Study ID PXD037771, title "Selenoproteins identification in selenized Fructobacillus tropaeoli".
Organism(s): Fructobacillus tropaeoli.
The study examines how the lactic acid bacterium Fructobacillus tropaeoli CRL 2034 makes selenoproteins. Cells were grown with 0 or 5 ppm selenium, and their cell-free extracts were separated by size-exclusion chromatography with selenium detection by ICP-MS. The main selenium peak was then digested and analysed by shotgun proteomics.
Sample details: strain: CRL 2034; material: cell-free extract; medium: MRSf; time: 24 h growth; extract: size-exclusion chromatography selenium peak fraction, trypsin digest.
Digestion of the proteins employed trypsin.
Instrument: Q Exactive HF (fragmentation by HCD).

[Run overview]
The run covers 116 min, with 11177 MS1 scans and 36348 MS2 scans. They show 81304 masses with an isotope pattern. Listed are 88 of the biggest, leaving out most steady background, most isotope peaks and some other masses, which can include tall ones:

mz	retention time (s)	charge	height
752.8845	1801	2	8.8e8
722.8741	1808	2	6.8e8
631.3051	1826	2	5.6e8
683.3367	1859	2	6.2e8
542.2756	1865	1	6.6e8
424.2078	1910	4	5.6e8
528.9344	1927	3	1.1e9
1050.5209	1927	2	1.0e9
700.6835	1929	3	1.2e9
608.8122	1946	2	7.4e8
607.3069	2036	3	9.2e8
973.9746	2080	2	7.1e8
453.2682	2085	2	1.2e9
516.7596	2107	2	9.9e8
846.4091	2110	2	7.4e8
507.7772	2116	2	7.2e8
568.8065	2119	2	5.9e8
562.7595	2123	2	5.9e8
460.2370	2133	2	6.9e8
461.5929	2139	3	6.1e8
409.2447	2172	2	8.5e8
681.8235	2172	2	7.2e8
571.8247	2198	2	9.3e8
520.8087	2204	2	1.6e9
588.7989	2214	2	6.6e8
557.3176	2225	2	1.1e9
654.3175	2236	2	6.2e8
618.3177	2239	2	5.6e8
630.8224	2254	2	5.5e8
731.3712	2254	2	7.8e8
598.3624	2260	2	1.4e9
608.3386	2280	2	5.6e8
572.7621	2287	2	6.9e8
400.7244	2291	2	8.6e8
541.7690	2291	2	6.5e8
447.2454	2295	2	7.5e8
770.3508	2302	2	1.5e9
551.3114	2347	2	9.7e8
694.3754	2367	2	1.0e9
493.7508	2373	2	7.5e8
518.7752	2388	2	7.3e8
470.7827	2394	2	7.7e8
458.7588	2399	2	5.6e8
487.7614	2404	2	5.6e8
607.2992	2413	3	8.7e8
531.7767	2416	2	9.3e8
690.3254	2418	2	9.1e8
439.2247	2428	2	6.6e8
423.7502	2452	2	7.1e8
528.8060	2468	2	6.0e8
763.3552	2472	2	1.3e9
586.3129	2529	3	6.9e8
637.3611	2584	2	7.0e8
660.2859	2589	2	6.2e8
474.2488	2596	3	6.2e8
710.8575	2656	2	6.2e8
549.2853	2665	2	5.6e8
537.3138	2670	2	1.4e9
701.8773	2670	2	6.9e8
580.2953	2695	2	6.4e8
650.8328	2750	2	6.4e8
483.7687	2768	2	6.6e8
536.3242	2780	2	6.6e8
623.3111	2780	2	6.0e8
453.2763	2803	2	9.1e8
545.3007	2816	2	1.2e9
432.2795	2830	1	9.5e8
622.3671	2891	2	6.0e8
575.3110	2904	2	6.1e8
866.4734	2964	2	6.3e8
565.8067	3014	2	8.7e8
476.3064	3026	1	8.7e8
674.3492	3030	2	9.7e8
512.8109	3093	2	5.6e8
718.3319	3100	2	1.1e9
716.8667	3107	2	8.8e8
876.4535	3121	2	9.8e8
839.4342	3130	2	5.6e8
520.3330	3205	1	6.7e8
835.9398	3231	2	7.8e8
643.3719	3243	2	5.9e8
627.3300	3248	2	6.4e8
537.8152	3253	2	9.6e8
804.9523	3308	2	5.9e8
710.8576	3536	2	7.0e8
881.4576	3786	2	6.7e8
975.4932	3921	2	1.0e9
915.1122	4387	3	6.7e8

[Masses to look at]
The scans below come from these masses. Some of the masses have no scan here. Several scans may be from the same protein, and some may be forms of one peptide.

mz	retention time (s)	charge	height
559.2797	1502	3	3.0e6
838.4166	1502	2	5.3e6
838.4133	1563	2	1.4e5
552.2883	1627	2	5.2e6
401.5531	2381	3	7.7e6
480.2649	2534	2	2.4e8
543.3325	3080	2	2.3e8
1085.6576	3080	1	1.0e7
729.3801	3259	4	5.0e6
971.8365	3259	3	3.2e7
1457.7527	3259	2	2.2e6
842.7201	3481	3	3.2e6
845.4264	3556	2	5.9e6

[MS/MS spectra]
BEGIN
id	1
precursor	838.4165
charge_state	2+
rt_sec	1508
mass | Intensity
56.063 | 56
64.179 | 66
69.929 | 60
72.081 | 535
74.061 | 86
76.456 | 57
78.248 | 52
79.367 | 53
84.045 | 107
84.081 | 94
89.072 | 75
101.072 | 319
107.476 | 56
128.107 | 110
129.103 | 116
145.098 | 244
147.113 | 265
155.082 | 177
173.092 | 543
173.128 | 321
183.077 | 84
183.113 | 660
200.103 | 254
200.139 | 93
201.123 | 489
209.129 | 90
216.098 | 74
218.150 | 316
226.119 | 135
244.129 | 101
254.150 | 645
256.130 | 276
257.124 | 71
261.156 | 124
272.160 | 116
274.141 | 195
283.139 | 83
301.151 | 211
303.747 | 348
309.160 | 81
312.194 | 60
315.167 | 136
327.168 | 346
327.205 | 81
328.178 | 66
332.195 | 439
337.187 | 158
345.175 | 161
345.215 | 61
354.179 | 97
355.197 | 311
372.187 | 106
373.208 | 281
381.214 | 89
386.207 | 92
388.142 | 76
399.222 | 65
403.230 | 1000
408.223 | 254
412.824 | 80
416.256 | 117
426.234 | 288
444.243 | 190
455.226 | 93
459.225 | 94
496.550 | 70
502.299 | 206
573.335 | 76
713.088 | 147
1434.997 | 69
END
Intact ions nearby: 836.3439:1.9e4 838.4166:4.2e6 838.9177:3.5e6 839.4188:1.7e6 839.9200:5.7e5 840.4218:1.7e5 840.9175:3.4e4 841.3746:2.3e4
Peak annotations: 147.113 = y1 +K | 218.150 = y2 +A | 332.195 = y3 +N | 403.230 = y4 +A | 502.299 = y5 +V | 573.335 = y6 +A | 201.123 = b2 +VT | 272.160 = b3 +A | 373.208 = b4 +T | 444.243 = b5 +A | 129.103 = y1-H2O | 200.139 = y2-H2O | 315.167 = y3-NH3 | 386.207 = y4-NH3 | 183.113 = b2-H2O | 254.150 = b3-H2O | 355.197 = b4-H2O | 426.234 = b5-H2O | 173.128 = a2 | 345.215 = a4 | 145.098 = int TA-CO | 155.082 = int TA-H2O | 173.092 = int TA | 200.103 = int AQ | 216.098 = int QS | 226.119 = int ATA-H2O | 244.129 = int ATA | 256.130 = int TAT-H2O | 257.124 = int ANA | 274.141 = int TAT | 283.139 = int TAQ-H2O | 301.151 = int TAQ | 345.175 = int TATA | 372.187 = int ATAQ | 72.081 = imm V | 74.061 = imm T | 84.045 = imm Q-NH3 | 84.081 = imm K-NH3 | 101.072 = imm Q
Likeliest peptide: VTATAQSQSDNAVANAK
Estimated probability: 0.99

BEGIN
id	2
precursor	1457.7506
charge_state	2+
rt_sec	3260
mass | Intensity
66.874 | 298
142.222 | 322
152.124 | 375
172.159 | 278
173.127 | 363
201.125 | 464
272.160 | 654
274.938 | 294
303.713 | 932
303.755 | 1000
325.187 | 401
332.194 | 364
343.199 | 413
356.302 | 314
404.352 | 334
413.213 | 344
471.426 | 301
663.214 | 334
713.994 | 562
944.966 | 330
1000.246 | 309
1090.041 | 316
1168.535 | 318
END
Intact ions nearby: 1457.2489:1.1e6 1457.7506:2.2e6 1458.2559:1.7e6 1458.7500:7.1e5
Peak annotations: 332.194 = y3 +NAK | 201.125 = b2 +TV | 272.160 = b3 +A | 343.199 = b4 +A | 325.187 = b4-H2O | 173.127 = a2
Likeliest peptide: TVAAVTADQNN(deam)GLTAISNQQVAATLQNAK with an M+1 precursor
Estimated probability: 0.35
Other candidates: TVAAVTADQNNGLTAISN(deam)QQVAATLQNAK with an M+1 precursor [0.05]; TVAAVTADQN(deam)NGLTAISNQQVAATLQNAK with an M+1 precursor [0.05]; something else [0.55]

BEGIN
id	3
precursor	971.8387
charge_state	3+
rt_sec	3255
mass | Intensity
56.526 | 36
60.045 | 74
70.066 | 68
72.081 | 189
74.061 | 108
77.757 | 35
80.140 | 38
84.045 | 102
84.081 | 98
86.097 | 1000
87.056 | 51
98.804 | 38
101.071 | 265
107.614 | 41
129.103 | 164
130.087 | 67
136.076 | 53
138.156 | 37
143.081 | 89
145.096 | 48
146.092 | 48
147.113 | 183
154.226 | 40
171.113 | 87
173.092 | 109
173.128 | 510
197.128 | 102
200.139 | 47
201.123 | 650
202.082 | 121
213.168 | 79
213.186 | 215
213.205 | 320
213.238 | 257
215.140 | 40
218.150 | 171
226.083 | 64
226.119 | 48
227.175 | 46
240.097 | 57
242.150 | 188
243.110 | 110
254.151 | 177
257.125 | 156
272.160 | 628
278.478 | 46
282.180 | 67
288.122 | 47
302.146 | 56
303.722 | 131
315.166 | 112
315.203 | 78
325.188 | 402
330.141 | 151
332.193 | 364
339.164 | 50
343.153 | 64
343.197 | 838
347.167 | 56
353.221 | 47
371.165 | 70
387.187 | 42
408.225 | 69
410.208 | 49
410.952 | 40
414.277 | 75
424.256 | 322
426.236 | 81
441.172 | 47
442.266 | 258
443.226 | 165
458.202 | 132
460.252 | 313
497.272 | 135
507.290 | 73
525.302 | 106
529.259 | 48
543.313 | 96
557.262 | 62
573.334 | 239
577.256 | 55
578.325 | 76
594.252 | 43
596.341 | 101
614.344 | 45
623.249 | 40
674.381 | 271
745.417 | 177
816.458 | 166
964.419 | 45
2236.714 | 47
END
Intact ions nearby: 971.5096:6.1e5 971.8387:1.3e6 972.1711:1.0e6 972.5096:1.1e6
Peak annotations: 147.113 = y1 +K | 74.061 = y1 2+ | 218.150 = y2 +A | 332.193 = y3 +N | 460.252 = y4 +Q | 573.334 = y5 +L | 674.381 = y6 +T | 745.417 = y7 +A | 816.458 = y8 +A | 201.123 = b2 +TV | 272.160 = b3 +A | 343.197 = b4 +A | 442.266 = b5 +V | 543.313 = b6 +T | 614.344 = b7 +A | 129.103 = y1-H2O | 130.087 = y1-NH3 | 200.139 = y2-H2O | 315.166 = y3-NH3 | 443.226 = y4-NH3 | 254.151 = b3-H2O | 325.188 = b4-H2O | 424.256 = b5-H2O | 525.302 = b6-H2O | 596.341 = b7-H2O | 173.128 = a2 | 315.203 = a4 | 143.081 = int AA | 145.096 = int TA-CO | 171.113 = int VA | 173.092 = int TA | 197.128 = int LT-H2O | 202.082 = int SN | 215.140 = int LT | 242.150 = int LQ | 243.110 = int QN | 257.125 = int QQ | 330.141 = int SNQ | 371.165 = int NQQ | 387.187 = int VTAD | 458.202 = int SNQQ | 60.045 = imm S | 72.081 = imm V | 84.045 = imm Q-NH3 | 84.081 = imm K-NH3 | 86.097 = imm L/I | 87.056 = imm N | 101.071 = imm Q
Likeliest peptide: TVAAVTADQNN(deam)GLTAISNQQVAATLQNAK
Estimated probability: 0.50
Other candidates: TVAAVTADQNNGLTAISNQQVAATLQNAK with an M+1 precursor [0.15]; TVAAVTADQNNGLTAISN(deam)QQVAATLQNAK [0.10]; TVAAVTADQN(deam)NGLTAISNQQVAATLQNAK [0.10]; something else [0.15]
A deamidated peptide is hard to tell from a heavier isotope of the unmodified one.

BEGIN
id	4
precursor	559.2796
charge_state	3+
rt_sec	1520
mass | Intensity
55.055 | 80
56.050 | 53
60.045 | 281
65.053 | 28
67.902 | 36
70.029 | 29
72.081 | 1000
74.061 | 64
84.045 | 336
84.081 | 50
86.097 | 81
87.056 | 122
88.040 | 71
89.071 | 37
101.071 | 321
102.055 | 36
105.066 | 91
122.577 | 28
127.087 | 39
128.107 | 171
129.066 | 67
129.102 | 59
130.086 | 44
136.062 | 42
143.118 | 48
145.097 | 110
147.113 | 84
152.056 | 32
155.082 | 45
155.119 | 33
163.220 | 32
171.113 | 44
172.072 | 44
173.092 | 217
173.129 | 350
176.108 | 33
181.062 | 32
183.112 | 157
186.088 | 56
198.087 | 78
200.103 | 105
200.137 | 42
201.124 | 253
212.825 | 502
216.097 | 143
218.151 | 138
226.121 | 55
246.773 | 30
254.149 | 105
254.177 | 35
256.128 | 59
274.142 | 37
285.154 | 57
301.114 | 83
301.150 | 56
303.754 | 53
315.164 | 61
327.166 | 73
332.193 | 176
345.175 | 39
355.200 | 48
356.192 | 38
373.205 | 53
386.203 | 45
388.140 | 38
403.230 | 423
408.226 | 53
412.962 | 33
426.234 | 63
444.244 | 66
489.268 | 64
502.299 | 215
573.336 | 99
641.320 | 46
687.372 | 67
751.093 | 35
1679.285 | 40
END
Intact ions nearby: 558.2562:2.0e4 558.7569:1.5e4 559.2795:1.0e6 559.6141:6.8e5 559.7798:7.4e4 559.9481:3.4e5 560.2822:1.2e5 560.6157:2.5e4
Same neutral mass as scan 1, in a different charge state and at about the same time. Shared peaks include that scan's b4, b5, y1, y2, y3, y4, y5 and y6.
Peak annotations: 147.113 = y1 +K | 74.061 = y1 2+ | 218.151 = y2 +A | 332.193 = y3 +N | 403.230 = y4 +A | 502.299 = y5 +V | 573.336 = y6 +A | 687.372 = y7 +N | 201.124 = b2 +VT | 373.205 = b4 +AT | 444.244 = b5 +A | 129.102 = y1-H2O | 130.086 = y1-NH3 | 200.137 = y2-H2O | 315.164 = y3-NH3 | 386.203 = y4-NH3 | 183.112 = b2-H2O | 254.149 = b3-H2O | 355.200 = b4-H2O | 426.234 = b5-H2O | 641.320 = b7-H2O | 173.129 = a2 | 143.118 = int AV-CO | 145.097 = int TA-CO | 155.082 = int TA-H2O | 171.113 = int AV | 173.092 = int TA | 186.088 = int NA | 198.087 = int QS-H2O | 200.103 = int AQ | 216.097 = int QS | 256.128 = int TAT-H2O | 274.142 = int TAT | 285.154 = int NAV | 301.114 = int DNA | 301.150 = int TAQ | 345.175 = int TATA | 356.192 = int NAVA | 60.045 = imm S | 72.081 = imm V | 84.045 = imm Q-NH3 | 84.081 = imm K-NH3 | 87.056 = imm N | 88.040 = imm D | 101.071 = imm Q
Likeliest peptide: VTATAQSQSDNAVANAK
Estimated probability: 0.99

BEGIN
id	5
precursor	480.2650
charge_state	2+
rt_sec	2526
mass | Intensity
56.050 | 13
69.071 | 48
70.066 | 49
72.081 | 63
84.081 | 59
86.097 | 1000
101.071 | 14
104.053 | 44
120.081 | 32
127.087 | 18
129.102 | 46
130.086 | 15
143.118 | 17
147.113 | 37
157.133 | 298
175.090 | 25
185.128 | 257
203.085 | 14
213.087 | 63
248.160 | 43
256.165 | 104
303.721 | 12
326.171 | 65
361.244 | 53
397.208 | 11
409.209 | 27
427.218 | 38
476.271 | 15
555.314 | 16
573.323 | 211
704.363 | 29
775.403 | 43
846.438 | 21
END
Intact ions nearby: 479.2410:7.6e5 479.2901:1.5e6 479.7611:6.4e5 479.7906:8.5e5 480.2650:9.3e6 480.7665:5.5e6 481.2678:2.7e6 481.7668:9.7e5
Peak annotations: 147.113 = y1 +K | 248.160 = y2 +T | 361.244 = y3 +L | 476.271 = y4 +D | 573.323 = y5 +P | 704.363 = y6 +M | 775.403 = y7 +A | 846.438 = y8 +A | 185.128 = b2 +IA | 256.165 = b3 +A | 129.102 = y1-H2O | 130.086 = y1-NH3 | 555.314 = y5-H2O | 157.133 = a2 | 175.090 = int AM-CO | 203.085 = int AM | 213.087 = int PD | 326.171 = int PDL | 427.218 = int PDLT | 70.066 = imm P | 84.081 = imm K-NH3 | 86.097 = imm L/I | 104.053 = imm M
Likeliest peptide: IAAMPDLTK
Estimated probability: 0.99

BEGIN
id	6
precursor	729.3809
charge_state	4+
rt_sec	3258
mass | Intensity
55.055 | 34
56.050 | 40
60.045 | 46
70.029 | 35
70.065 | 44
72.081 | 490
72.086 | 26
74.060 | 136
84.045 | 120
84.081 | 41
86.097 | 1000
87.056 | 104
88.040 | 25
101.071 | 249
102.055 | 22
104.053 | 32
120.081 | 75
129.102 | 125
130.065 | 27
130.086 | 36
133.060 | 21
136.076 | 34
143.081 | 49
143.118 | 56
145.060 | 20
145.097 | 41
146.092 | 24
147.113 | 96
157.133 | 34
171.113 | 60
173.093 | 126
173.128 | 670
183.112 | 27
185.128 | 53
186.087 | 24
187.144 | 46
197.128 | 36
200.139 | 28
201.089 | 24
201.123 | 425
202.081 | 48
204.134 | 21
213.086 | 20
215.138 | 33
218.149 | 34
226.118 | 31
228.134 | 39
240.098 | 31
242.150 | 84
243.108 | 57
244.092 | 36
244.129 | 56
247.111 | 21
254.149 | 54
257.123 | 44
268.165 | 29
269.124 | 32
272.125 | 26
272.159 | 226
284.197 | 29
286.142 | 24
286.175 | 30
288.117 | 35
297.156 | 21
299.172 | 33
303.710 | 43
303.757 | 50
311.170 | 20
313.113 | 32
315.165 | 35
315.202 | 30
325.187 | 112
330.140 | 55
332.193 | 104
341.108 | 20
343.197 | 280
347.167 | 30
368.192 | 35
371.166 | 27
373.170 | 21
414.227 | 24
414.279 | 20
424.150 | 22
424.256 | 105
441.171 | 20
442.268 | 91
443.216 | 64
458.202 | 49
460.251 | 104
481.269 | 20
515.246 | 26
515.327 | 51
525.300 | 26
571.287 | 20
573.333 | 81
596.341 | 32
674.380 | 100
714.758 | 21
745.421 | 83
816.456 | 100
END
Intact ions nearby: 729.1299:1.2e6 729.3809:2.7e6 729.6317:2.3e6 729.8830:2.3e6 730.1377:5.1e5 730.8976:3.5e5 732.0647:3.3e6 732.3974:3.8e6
Peak annotations: 147.113 = y1 +K | 74.060 = y1 2+ | 218.149 = y2 +A | 332.193 = y3 +N | 460.251 = y4 +Q | 573.333 = y5 +L | 674.380 = y6 +T | 745.421 = y7 +A | 816.456 = y8 +A | 201.123 = b2 +TV | 272.159 = b3 +A | 343.197 = b4 +A | 442.268 = b5 +V | 129.102 = y1-H2O | 130.086 = y1-NH3 | 200.139 = y2-H2O | 315.165 = y3-NH3 | 183.112 = b2-H2O | 254.149 = b3-H2O | 325.187 = b4-H2O | 424.256 = b5-H2O | 525.300 = b6-H2O | 596.341 = b7-H2O | 173.128 = a2 | 315.202 = a4 | 143.081 = int AA | 143.118 = int VA-CO | 145.097 = int TA-CO | 157.133 = int AI-CO | 171.113 = int VA | 173.093 = int TA | 185.128 = int AI | 186.087 = int NA | 187.144 = int LT-CO | 197.128 = int LT-H2O | 202.081 = int SN | 215.138 = int LT | 226.118 = int AAT-H2O | 228.134 = int QV | 242.150 = int LQ | 243.108 = int QN | 244.092 = int DQ | 244.129 = int AAT | 257.123 = int QQ | 268.165 = int LTA-H2O | 286.142 = int N(deam)GL | 286.175 = int LTA | 288.117 = int TAD | 299.172 = int QVA | 330.140 = int SNQ | 371.166 = int NQQ | 458.202 = int SNQQ | 60.045 = imm S | 72.081 = imm V | 84.045 = imm Q-NH3 | 84.081 = imm K-NH3 | 86.097 = imm L/I | 87.056 = imm N | 88.040 = imm D | 101.071 = imm Q
Likeliest peptide: TVAAVTADQNN(deam)GLTAISNQQVAATLQNAK with an M+1 precursor
Estimated probability: 0.55
Other candidates: TVAAVTADQN(deam)NGLTAISNQQVAATLQNAK with an M+1 precursor [0.10]; TVAAVTADQNNGLTAISN(deam)QQVAATLQNAK with an M+1 precursor [0.10]; something else [0.25]

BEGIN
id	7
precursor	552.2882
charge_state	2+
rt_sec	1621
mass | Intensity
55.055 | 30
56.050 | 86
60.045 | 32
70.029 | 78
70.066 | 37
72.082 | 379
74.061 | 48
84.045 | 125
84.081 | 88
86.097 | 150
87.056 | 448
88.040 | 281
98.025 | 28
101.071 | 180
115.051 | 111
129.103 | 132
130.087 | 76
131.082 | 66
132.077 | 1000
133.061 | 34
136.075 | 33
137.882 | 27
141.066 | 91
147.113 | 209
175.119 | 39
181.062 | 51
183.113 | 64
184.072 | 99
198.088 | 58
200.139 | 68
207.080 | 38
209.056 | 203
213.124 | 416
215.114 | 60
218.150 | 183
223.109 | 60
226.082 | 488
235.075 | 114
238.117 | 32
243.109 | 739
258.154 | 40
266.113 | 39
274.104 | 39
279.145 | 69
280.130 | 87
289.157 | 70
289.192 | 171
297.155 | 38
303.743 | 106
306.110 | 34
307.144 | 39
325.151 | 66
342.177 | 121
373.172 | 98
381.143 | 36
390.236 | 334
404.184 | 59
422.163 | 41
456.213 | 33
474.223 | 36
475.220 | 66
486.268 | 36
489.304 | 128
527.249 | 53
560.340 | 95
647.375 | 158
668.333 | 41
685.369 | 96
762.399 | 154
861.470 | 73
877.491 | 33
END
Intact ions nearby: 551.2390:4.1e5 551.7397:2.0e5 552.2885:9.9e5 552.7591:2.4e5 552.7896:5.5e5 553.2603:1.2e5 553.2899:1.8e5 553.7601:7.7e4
Peak annotations: 147.113 = y1 +K | 218.150 = y2 +A | 289.192 = y3 +A | 390.236 = y4 +T | 489.304 = y5 +V | 560.340 = y6 +A | 647.375 = y7 +S | 762.399 = y8 +D | 861.470 = y9 +V | 243.109 = b2 +NQ | 342.177 = b3 +V | 129.103 = y1-H2O | 130.087 = y1-NH3 | 200.139 = y2-H2O | 486.268 = y10-H2O 2+ | 226.082 = b2-NH3 | 325.151 = b3-NH3 | 87.056 = a1 | 215.114 = a2 | 274.104 = int DSA | 373.172 = int VDSA | 60.045 = imm S | 72.082 = imm V | 74.061 = imm T | 84.045 = imm Q-NH3 | 84.081 = imm K-NH3 | 88.040 = imm D | 101.071 = imm Q
Likeliest peptide: NQVDSAVTAAK
Estimated probability: 0.99

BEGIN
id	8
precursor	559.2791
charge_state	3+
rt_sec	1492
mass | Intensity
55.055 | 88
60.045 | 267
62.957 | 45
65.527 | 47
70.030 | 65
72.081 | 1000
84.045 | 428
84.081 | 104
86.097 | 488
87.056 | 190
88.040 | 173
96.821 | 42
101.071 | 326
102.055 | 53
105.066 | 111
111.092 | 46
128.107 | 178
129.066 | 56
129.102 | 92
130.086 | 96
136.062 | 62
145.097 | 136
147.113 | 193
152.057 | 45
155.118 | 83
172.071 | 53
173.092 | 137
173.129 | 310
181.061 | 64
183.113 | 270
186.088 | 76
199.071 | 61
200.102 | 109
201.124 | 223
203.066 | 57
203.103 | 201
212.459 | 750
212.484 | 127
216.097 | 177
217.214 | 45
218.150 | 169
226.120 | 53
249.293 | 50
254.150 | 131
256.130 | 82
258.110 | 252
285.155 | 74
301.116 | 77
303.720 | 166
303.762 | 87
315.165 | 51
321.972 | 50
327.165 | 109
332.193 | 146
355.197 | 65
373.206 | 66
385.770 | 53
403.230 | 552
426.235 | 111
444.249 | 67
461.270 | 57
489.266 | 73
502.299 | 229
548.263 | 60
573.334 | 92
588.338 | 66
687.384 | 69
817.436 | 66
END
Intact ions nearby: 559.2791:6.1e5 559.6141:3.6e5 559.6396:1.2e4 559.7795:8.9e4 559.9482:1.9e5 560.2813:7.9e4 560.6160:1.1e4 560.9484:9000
Same precursor as scan 4 and at about the same time. Shared peaks include scan 4's b5, y1, y2, y3, y4, y5, y6 and y7.
Peak annotations: 147.113 = y1 +K | 218.150 = y2 +A | 332.193 = y3 +N | 403.230 = y4 +A | 502.299 = y5 +V | 573.334 = y6 +A | 687.384 = y7 +N | 201.124 = b2 +VT | 373.206 = b4 +AT | 444.249 = b5 +A | 129.102 = y1-H2O | 130.086 = y1-NH3 | 315.165 = y3-NH3 | 183.113 = b2-H2O | 254.150 = b3-H2O | 355.197 = b4-H2O | 426.235 = b5-H2O | 173.129 = a2 | 285.155 = int NAV | 301.116 = int DNA | 60.045 = imm S | 72.081 = imm V | 84.045 = imm Q-NH3 | 84.081 = imm K-NH3 | 87.056 = imm N | 88.040 = imm D | 101.071 = imm Q
Likeliest peptide: VTATAQSQSDNAVANAK
Estimated probability: 0.99

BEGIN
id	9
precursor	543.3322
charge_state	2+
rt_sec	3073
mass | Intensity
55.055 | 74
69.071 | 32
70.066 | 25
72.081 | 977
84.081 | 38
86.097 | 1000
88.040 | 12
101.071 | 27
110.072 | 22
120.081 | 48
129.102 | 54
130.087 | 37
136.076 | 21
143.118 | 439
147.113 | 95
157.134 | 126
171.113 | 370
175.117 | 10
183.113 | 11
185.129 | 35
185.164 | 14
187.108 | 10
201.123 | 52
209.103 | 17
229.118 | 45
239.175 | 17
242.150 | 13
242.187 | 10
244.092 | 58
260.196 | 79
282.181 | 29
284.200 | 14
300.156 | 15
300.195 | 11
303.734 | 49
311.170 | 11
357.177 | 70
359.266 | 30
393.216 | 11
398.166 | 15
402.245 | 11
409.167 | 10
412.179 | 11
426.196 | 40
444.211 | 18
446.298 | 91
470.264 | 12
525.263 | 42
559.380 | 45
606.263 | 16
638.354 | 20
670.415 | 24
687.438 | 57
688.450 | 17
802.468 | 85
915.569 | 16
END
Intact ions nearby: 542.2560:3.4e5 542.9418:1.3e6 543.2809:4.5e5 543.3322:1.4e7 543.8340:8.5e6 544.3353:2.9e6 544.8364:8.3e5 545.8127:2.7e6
Peak annotations: 147.113 = y1 +K | 260.196 = y2 +L | 359.266 = y3 +V | 446.298 = y4 +S | 559.380 = y5 +L | 687.438 = y6 +Q | 802.468 = y7 +D | 915.569 = y8 +I | 171.113 = b2 +VA | 284.200 = b3 +I | 129.102 = y1-H2O | 130.087 = y1-NH3 | 242.187 = y2-H2O | 670.415 = y6-NH3 | 393.216 = y7-NH3 2+ | 143.118 = a2 | 157.134 = int AI-CO | 183.113 = int LS-H2O | 185.129 = int AI | 187.108 = int SV | 201.123 = int LS | 229.118 = int ID | 242.150 = int QL | 244.092 = int DQ | 282.181 = int LSV-H2O | 300.156 = int AID | 300.195 = int LSV | 357.177 = int IDQ | 444.211 = int DQLS | 470.264 = int IDQL | 72.081 = imm V | 84.081 = imm K-NH3 | 86.097 = imm L/I | 88.040 = imm D | 101.071 = imm Q
Likeliest peptide: VAIDQLSVLK
Estimated probability: 0.99

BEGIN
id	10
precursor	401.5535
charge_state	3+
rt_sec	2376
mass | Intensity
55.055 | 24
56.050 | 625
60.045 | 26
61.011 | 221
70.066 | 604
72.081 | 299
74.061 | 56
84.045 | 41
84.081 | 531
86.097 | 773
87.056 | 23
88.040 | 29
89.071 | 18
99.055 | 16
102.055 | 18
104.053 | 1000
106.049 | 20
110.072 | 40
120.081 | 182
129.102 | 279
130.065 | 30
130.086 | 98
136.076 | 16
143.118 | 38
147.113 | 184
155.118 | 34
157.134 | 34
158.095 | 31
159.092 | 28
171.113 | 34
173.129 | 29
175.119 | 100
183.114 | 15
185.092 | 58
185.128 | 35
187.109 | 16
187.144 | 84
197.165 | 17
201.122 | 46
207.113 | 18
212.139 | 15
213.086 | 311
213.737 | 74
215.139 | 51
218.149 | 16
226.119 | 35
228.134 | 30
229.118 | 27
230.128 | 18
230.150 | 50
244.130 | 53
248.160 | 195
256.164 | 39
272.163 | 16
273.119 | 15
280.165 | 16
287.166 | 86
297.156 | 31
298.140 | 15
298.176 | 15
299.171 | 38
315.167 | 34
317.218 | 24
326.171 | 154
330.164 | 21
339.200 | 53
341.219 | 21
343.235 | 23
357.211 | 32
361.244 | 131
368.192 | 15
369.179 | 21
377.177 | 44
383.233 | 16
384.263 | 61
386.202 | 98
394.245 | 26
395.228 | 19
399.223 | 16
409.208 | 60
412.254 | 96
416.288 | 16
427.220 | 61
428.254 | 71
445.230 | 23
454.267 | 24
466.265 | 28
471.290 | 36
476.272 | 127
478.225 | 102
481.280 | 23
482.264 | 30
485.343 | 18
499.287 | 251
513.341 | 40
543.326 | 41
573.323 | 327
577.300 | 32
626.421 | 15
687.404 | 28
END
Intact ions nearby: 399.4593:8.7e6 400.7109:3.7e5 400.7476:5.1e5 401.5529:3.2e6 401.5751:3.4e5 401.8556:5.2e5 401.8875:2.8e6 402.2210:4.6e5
Compared with scan 5, this peptide measures about 243.12 Da heavier. The peaks in common include that scan's y1, y2, y3, y4 and y5. Moved by the same mass: scan 5's b2 to 428.254 (b4 here), b3 to 499.287 (b5 here).
Peak annotations: 147.113 = y1 +K | 74.061 = y1 2+ | 248.160 = y2 +T | 361.244 = y3 +L | 476.272 = y4 +D | 573.323 = y5 +P | 287.166 = y5 2+ | 244.130 = b2 +N(deam)K | 357.211 = b3 +I | 428.254 = b4 +A | 499.287 = b5 +A | 129.102 = y1-H2O | 130.086 = y1-NH3 | 230.150 = y2-H2O | 343.235 = y3-H2O | 230.128 = y4-NH3 2+ | 226.119 = b2-H2O | 339.200 = b3-H2O | 481.280 = b5-H2O | 482.264 = b5-NH3 | 88.040 = a1 | 471.290 = a5 | 157.134 = int IA-CO | 185.092 = int PD-CO | 185.128 = int IA | 187.144 = int LT-CO | 201.122 = int DL-CO | 213.086 = int PD | 215.139 = int LT | 229.118 = int DL | 256.164 = int IAA | 326.171 = int PDL | 330.164 = int DLT | 384.263 = int KIAA | 427.220 = int PDLT | 70.066 = imm P | 84.081 = imm K-NH3 | 86.097 = imm L/I | 104.053 = imm M
Likeliest peptide: N(deam)KIAAMPDLTK
Estimated probability: 0.99

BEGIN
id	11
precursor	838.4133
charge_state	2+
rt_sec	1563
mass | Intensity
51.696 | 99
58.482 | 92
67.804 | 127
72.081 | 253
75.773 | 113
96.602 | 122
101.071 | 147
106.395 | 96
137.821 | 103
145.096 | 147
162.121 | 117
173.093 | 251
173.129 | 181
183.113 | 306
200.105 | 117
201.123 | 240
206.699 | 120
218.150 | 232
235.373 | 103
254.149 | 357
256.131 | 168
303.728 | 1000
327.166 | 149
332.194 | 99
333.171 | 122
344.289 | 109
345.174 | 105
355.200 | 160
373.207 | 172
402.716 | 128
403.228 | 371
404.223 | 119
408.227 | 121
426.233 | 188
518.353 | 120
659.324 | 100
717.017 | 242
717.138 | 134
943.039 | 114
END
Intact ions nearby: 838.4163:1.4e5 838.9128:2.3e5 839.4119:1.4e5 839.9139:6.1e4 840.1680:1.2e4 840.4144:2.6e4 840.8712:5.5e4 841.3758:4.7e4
Same neutral mass as scan 8, at another charge. Recurring here: scan 8's b2, b4, y2, y3 and y4.
Peak annotations: 218.150 = y2 +AK | 332.194 = y3 +N | 403.228 = y4 +A | 201.123 = b2 +VT | 373.207 = b4 +AT | 659.324 = b7 +AQS | 183.113 = b2-H2O | 254.149 = b3-H2O | 355.200 = b4-H2O | 426.233 = b5-H2O | 173.129 = a2 | 345.174 = int TATA | 72.081 = imm V | 101.071 = imm Q
Likeliest peptide: VTATAQSQSDNAVANAK
Estimated probability: 0.90

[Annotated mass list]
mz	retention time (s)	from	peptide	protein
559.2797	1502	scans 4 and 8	VTATAQSQSDNAVANAK	Exopolysaccharide export protein/domain GumC/Wzc1 (GumC) (A0ABN9YNG7)
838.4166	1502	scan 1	VTATAQSQSDNAVANAK	Exopolysaccharide export protein/domain GumC/Wzc1 (GumC) (A0ABN9YNG7)
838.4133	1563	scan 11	VTATAQSQSDNAVANAK	Exopolysaccharide export protein/domain GumC/Wzc1 (GumC) (A0ABN9YNG7)
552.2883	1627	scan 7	NQVDSAVTAAK	Exopolysaccharide export protein/domain GumC/Wzc1 (GumC) (A0ABN9YNG7)
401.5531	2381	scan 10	N(deam)KIAAMPDLTK	Exopolysaccharide export protein/domain GumC/Wzc1 (GumC) (A0ABN9YNG7)
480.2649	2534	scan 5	IAAMPDLTK	Exopolysaccharide export protein/domain GumC/Wzc1 (GumC) (A0ABN9YNG7)
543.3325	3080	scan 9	VAIDQLSVLK	Exopolysaccharide export protein/domain GumC/Wzc1 (GumC) (A0ABN9YNG7)
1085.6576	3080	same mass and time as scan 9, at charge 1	VAIDQLSVLK	Exopolysaccharide export protein/domain GumC/Wzc1 (GumC) (A0ABN9YNG7)
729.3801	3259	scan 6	TVAAVTADQNN(deam)GLTAISNQQVAATLQNAK with an M+1 precursor (uncertain)	Exopolysaccharide export protein/domain GumC/Wzc1 (GumC) (A0ABN9YNG7), if the peptide is right
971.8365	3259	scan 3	TVAAVTADQNN(deam)GLTAISNQQVAATLQNAK (uncertain)	Exopolysaccharide export protein/domain GumC/Wzc1 (GumC) (A0ABN9YNG7)
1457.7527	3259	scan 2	TVAAVTADQNN(deam)GLTAISNQQVAATLQNAK with an M+1 precursor (only a guess)	Exopolysaccharide export protein/domain GumC/Wzc1 (GumC) (A0ABN9YNG7), if the peptide is right
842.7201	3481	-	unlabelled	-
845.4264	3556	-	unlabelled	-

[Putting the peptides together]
- Scans 1, 3, 4, 5, 7, 8, 9, 10 and 11: 6 peptides of Exopolysaccharide export protein/domain GumC/Wzc1 (GumC) (R53137_KAKDMLNK_00104, A0ABN9YNG7). These scans cover residues 1540-1550, 1594-1610, 1626-1635, 1644-1654 and 1662-1690 of its 5165 residues. Scans 2 and 6 may belong here too.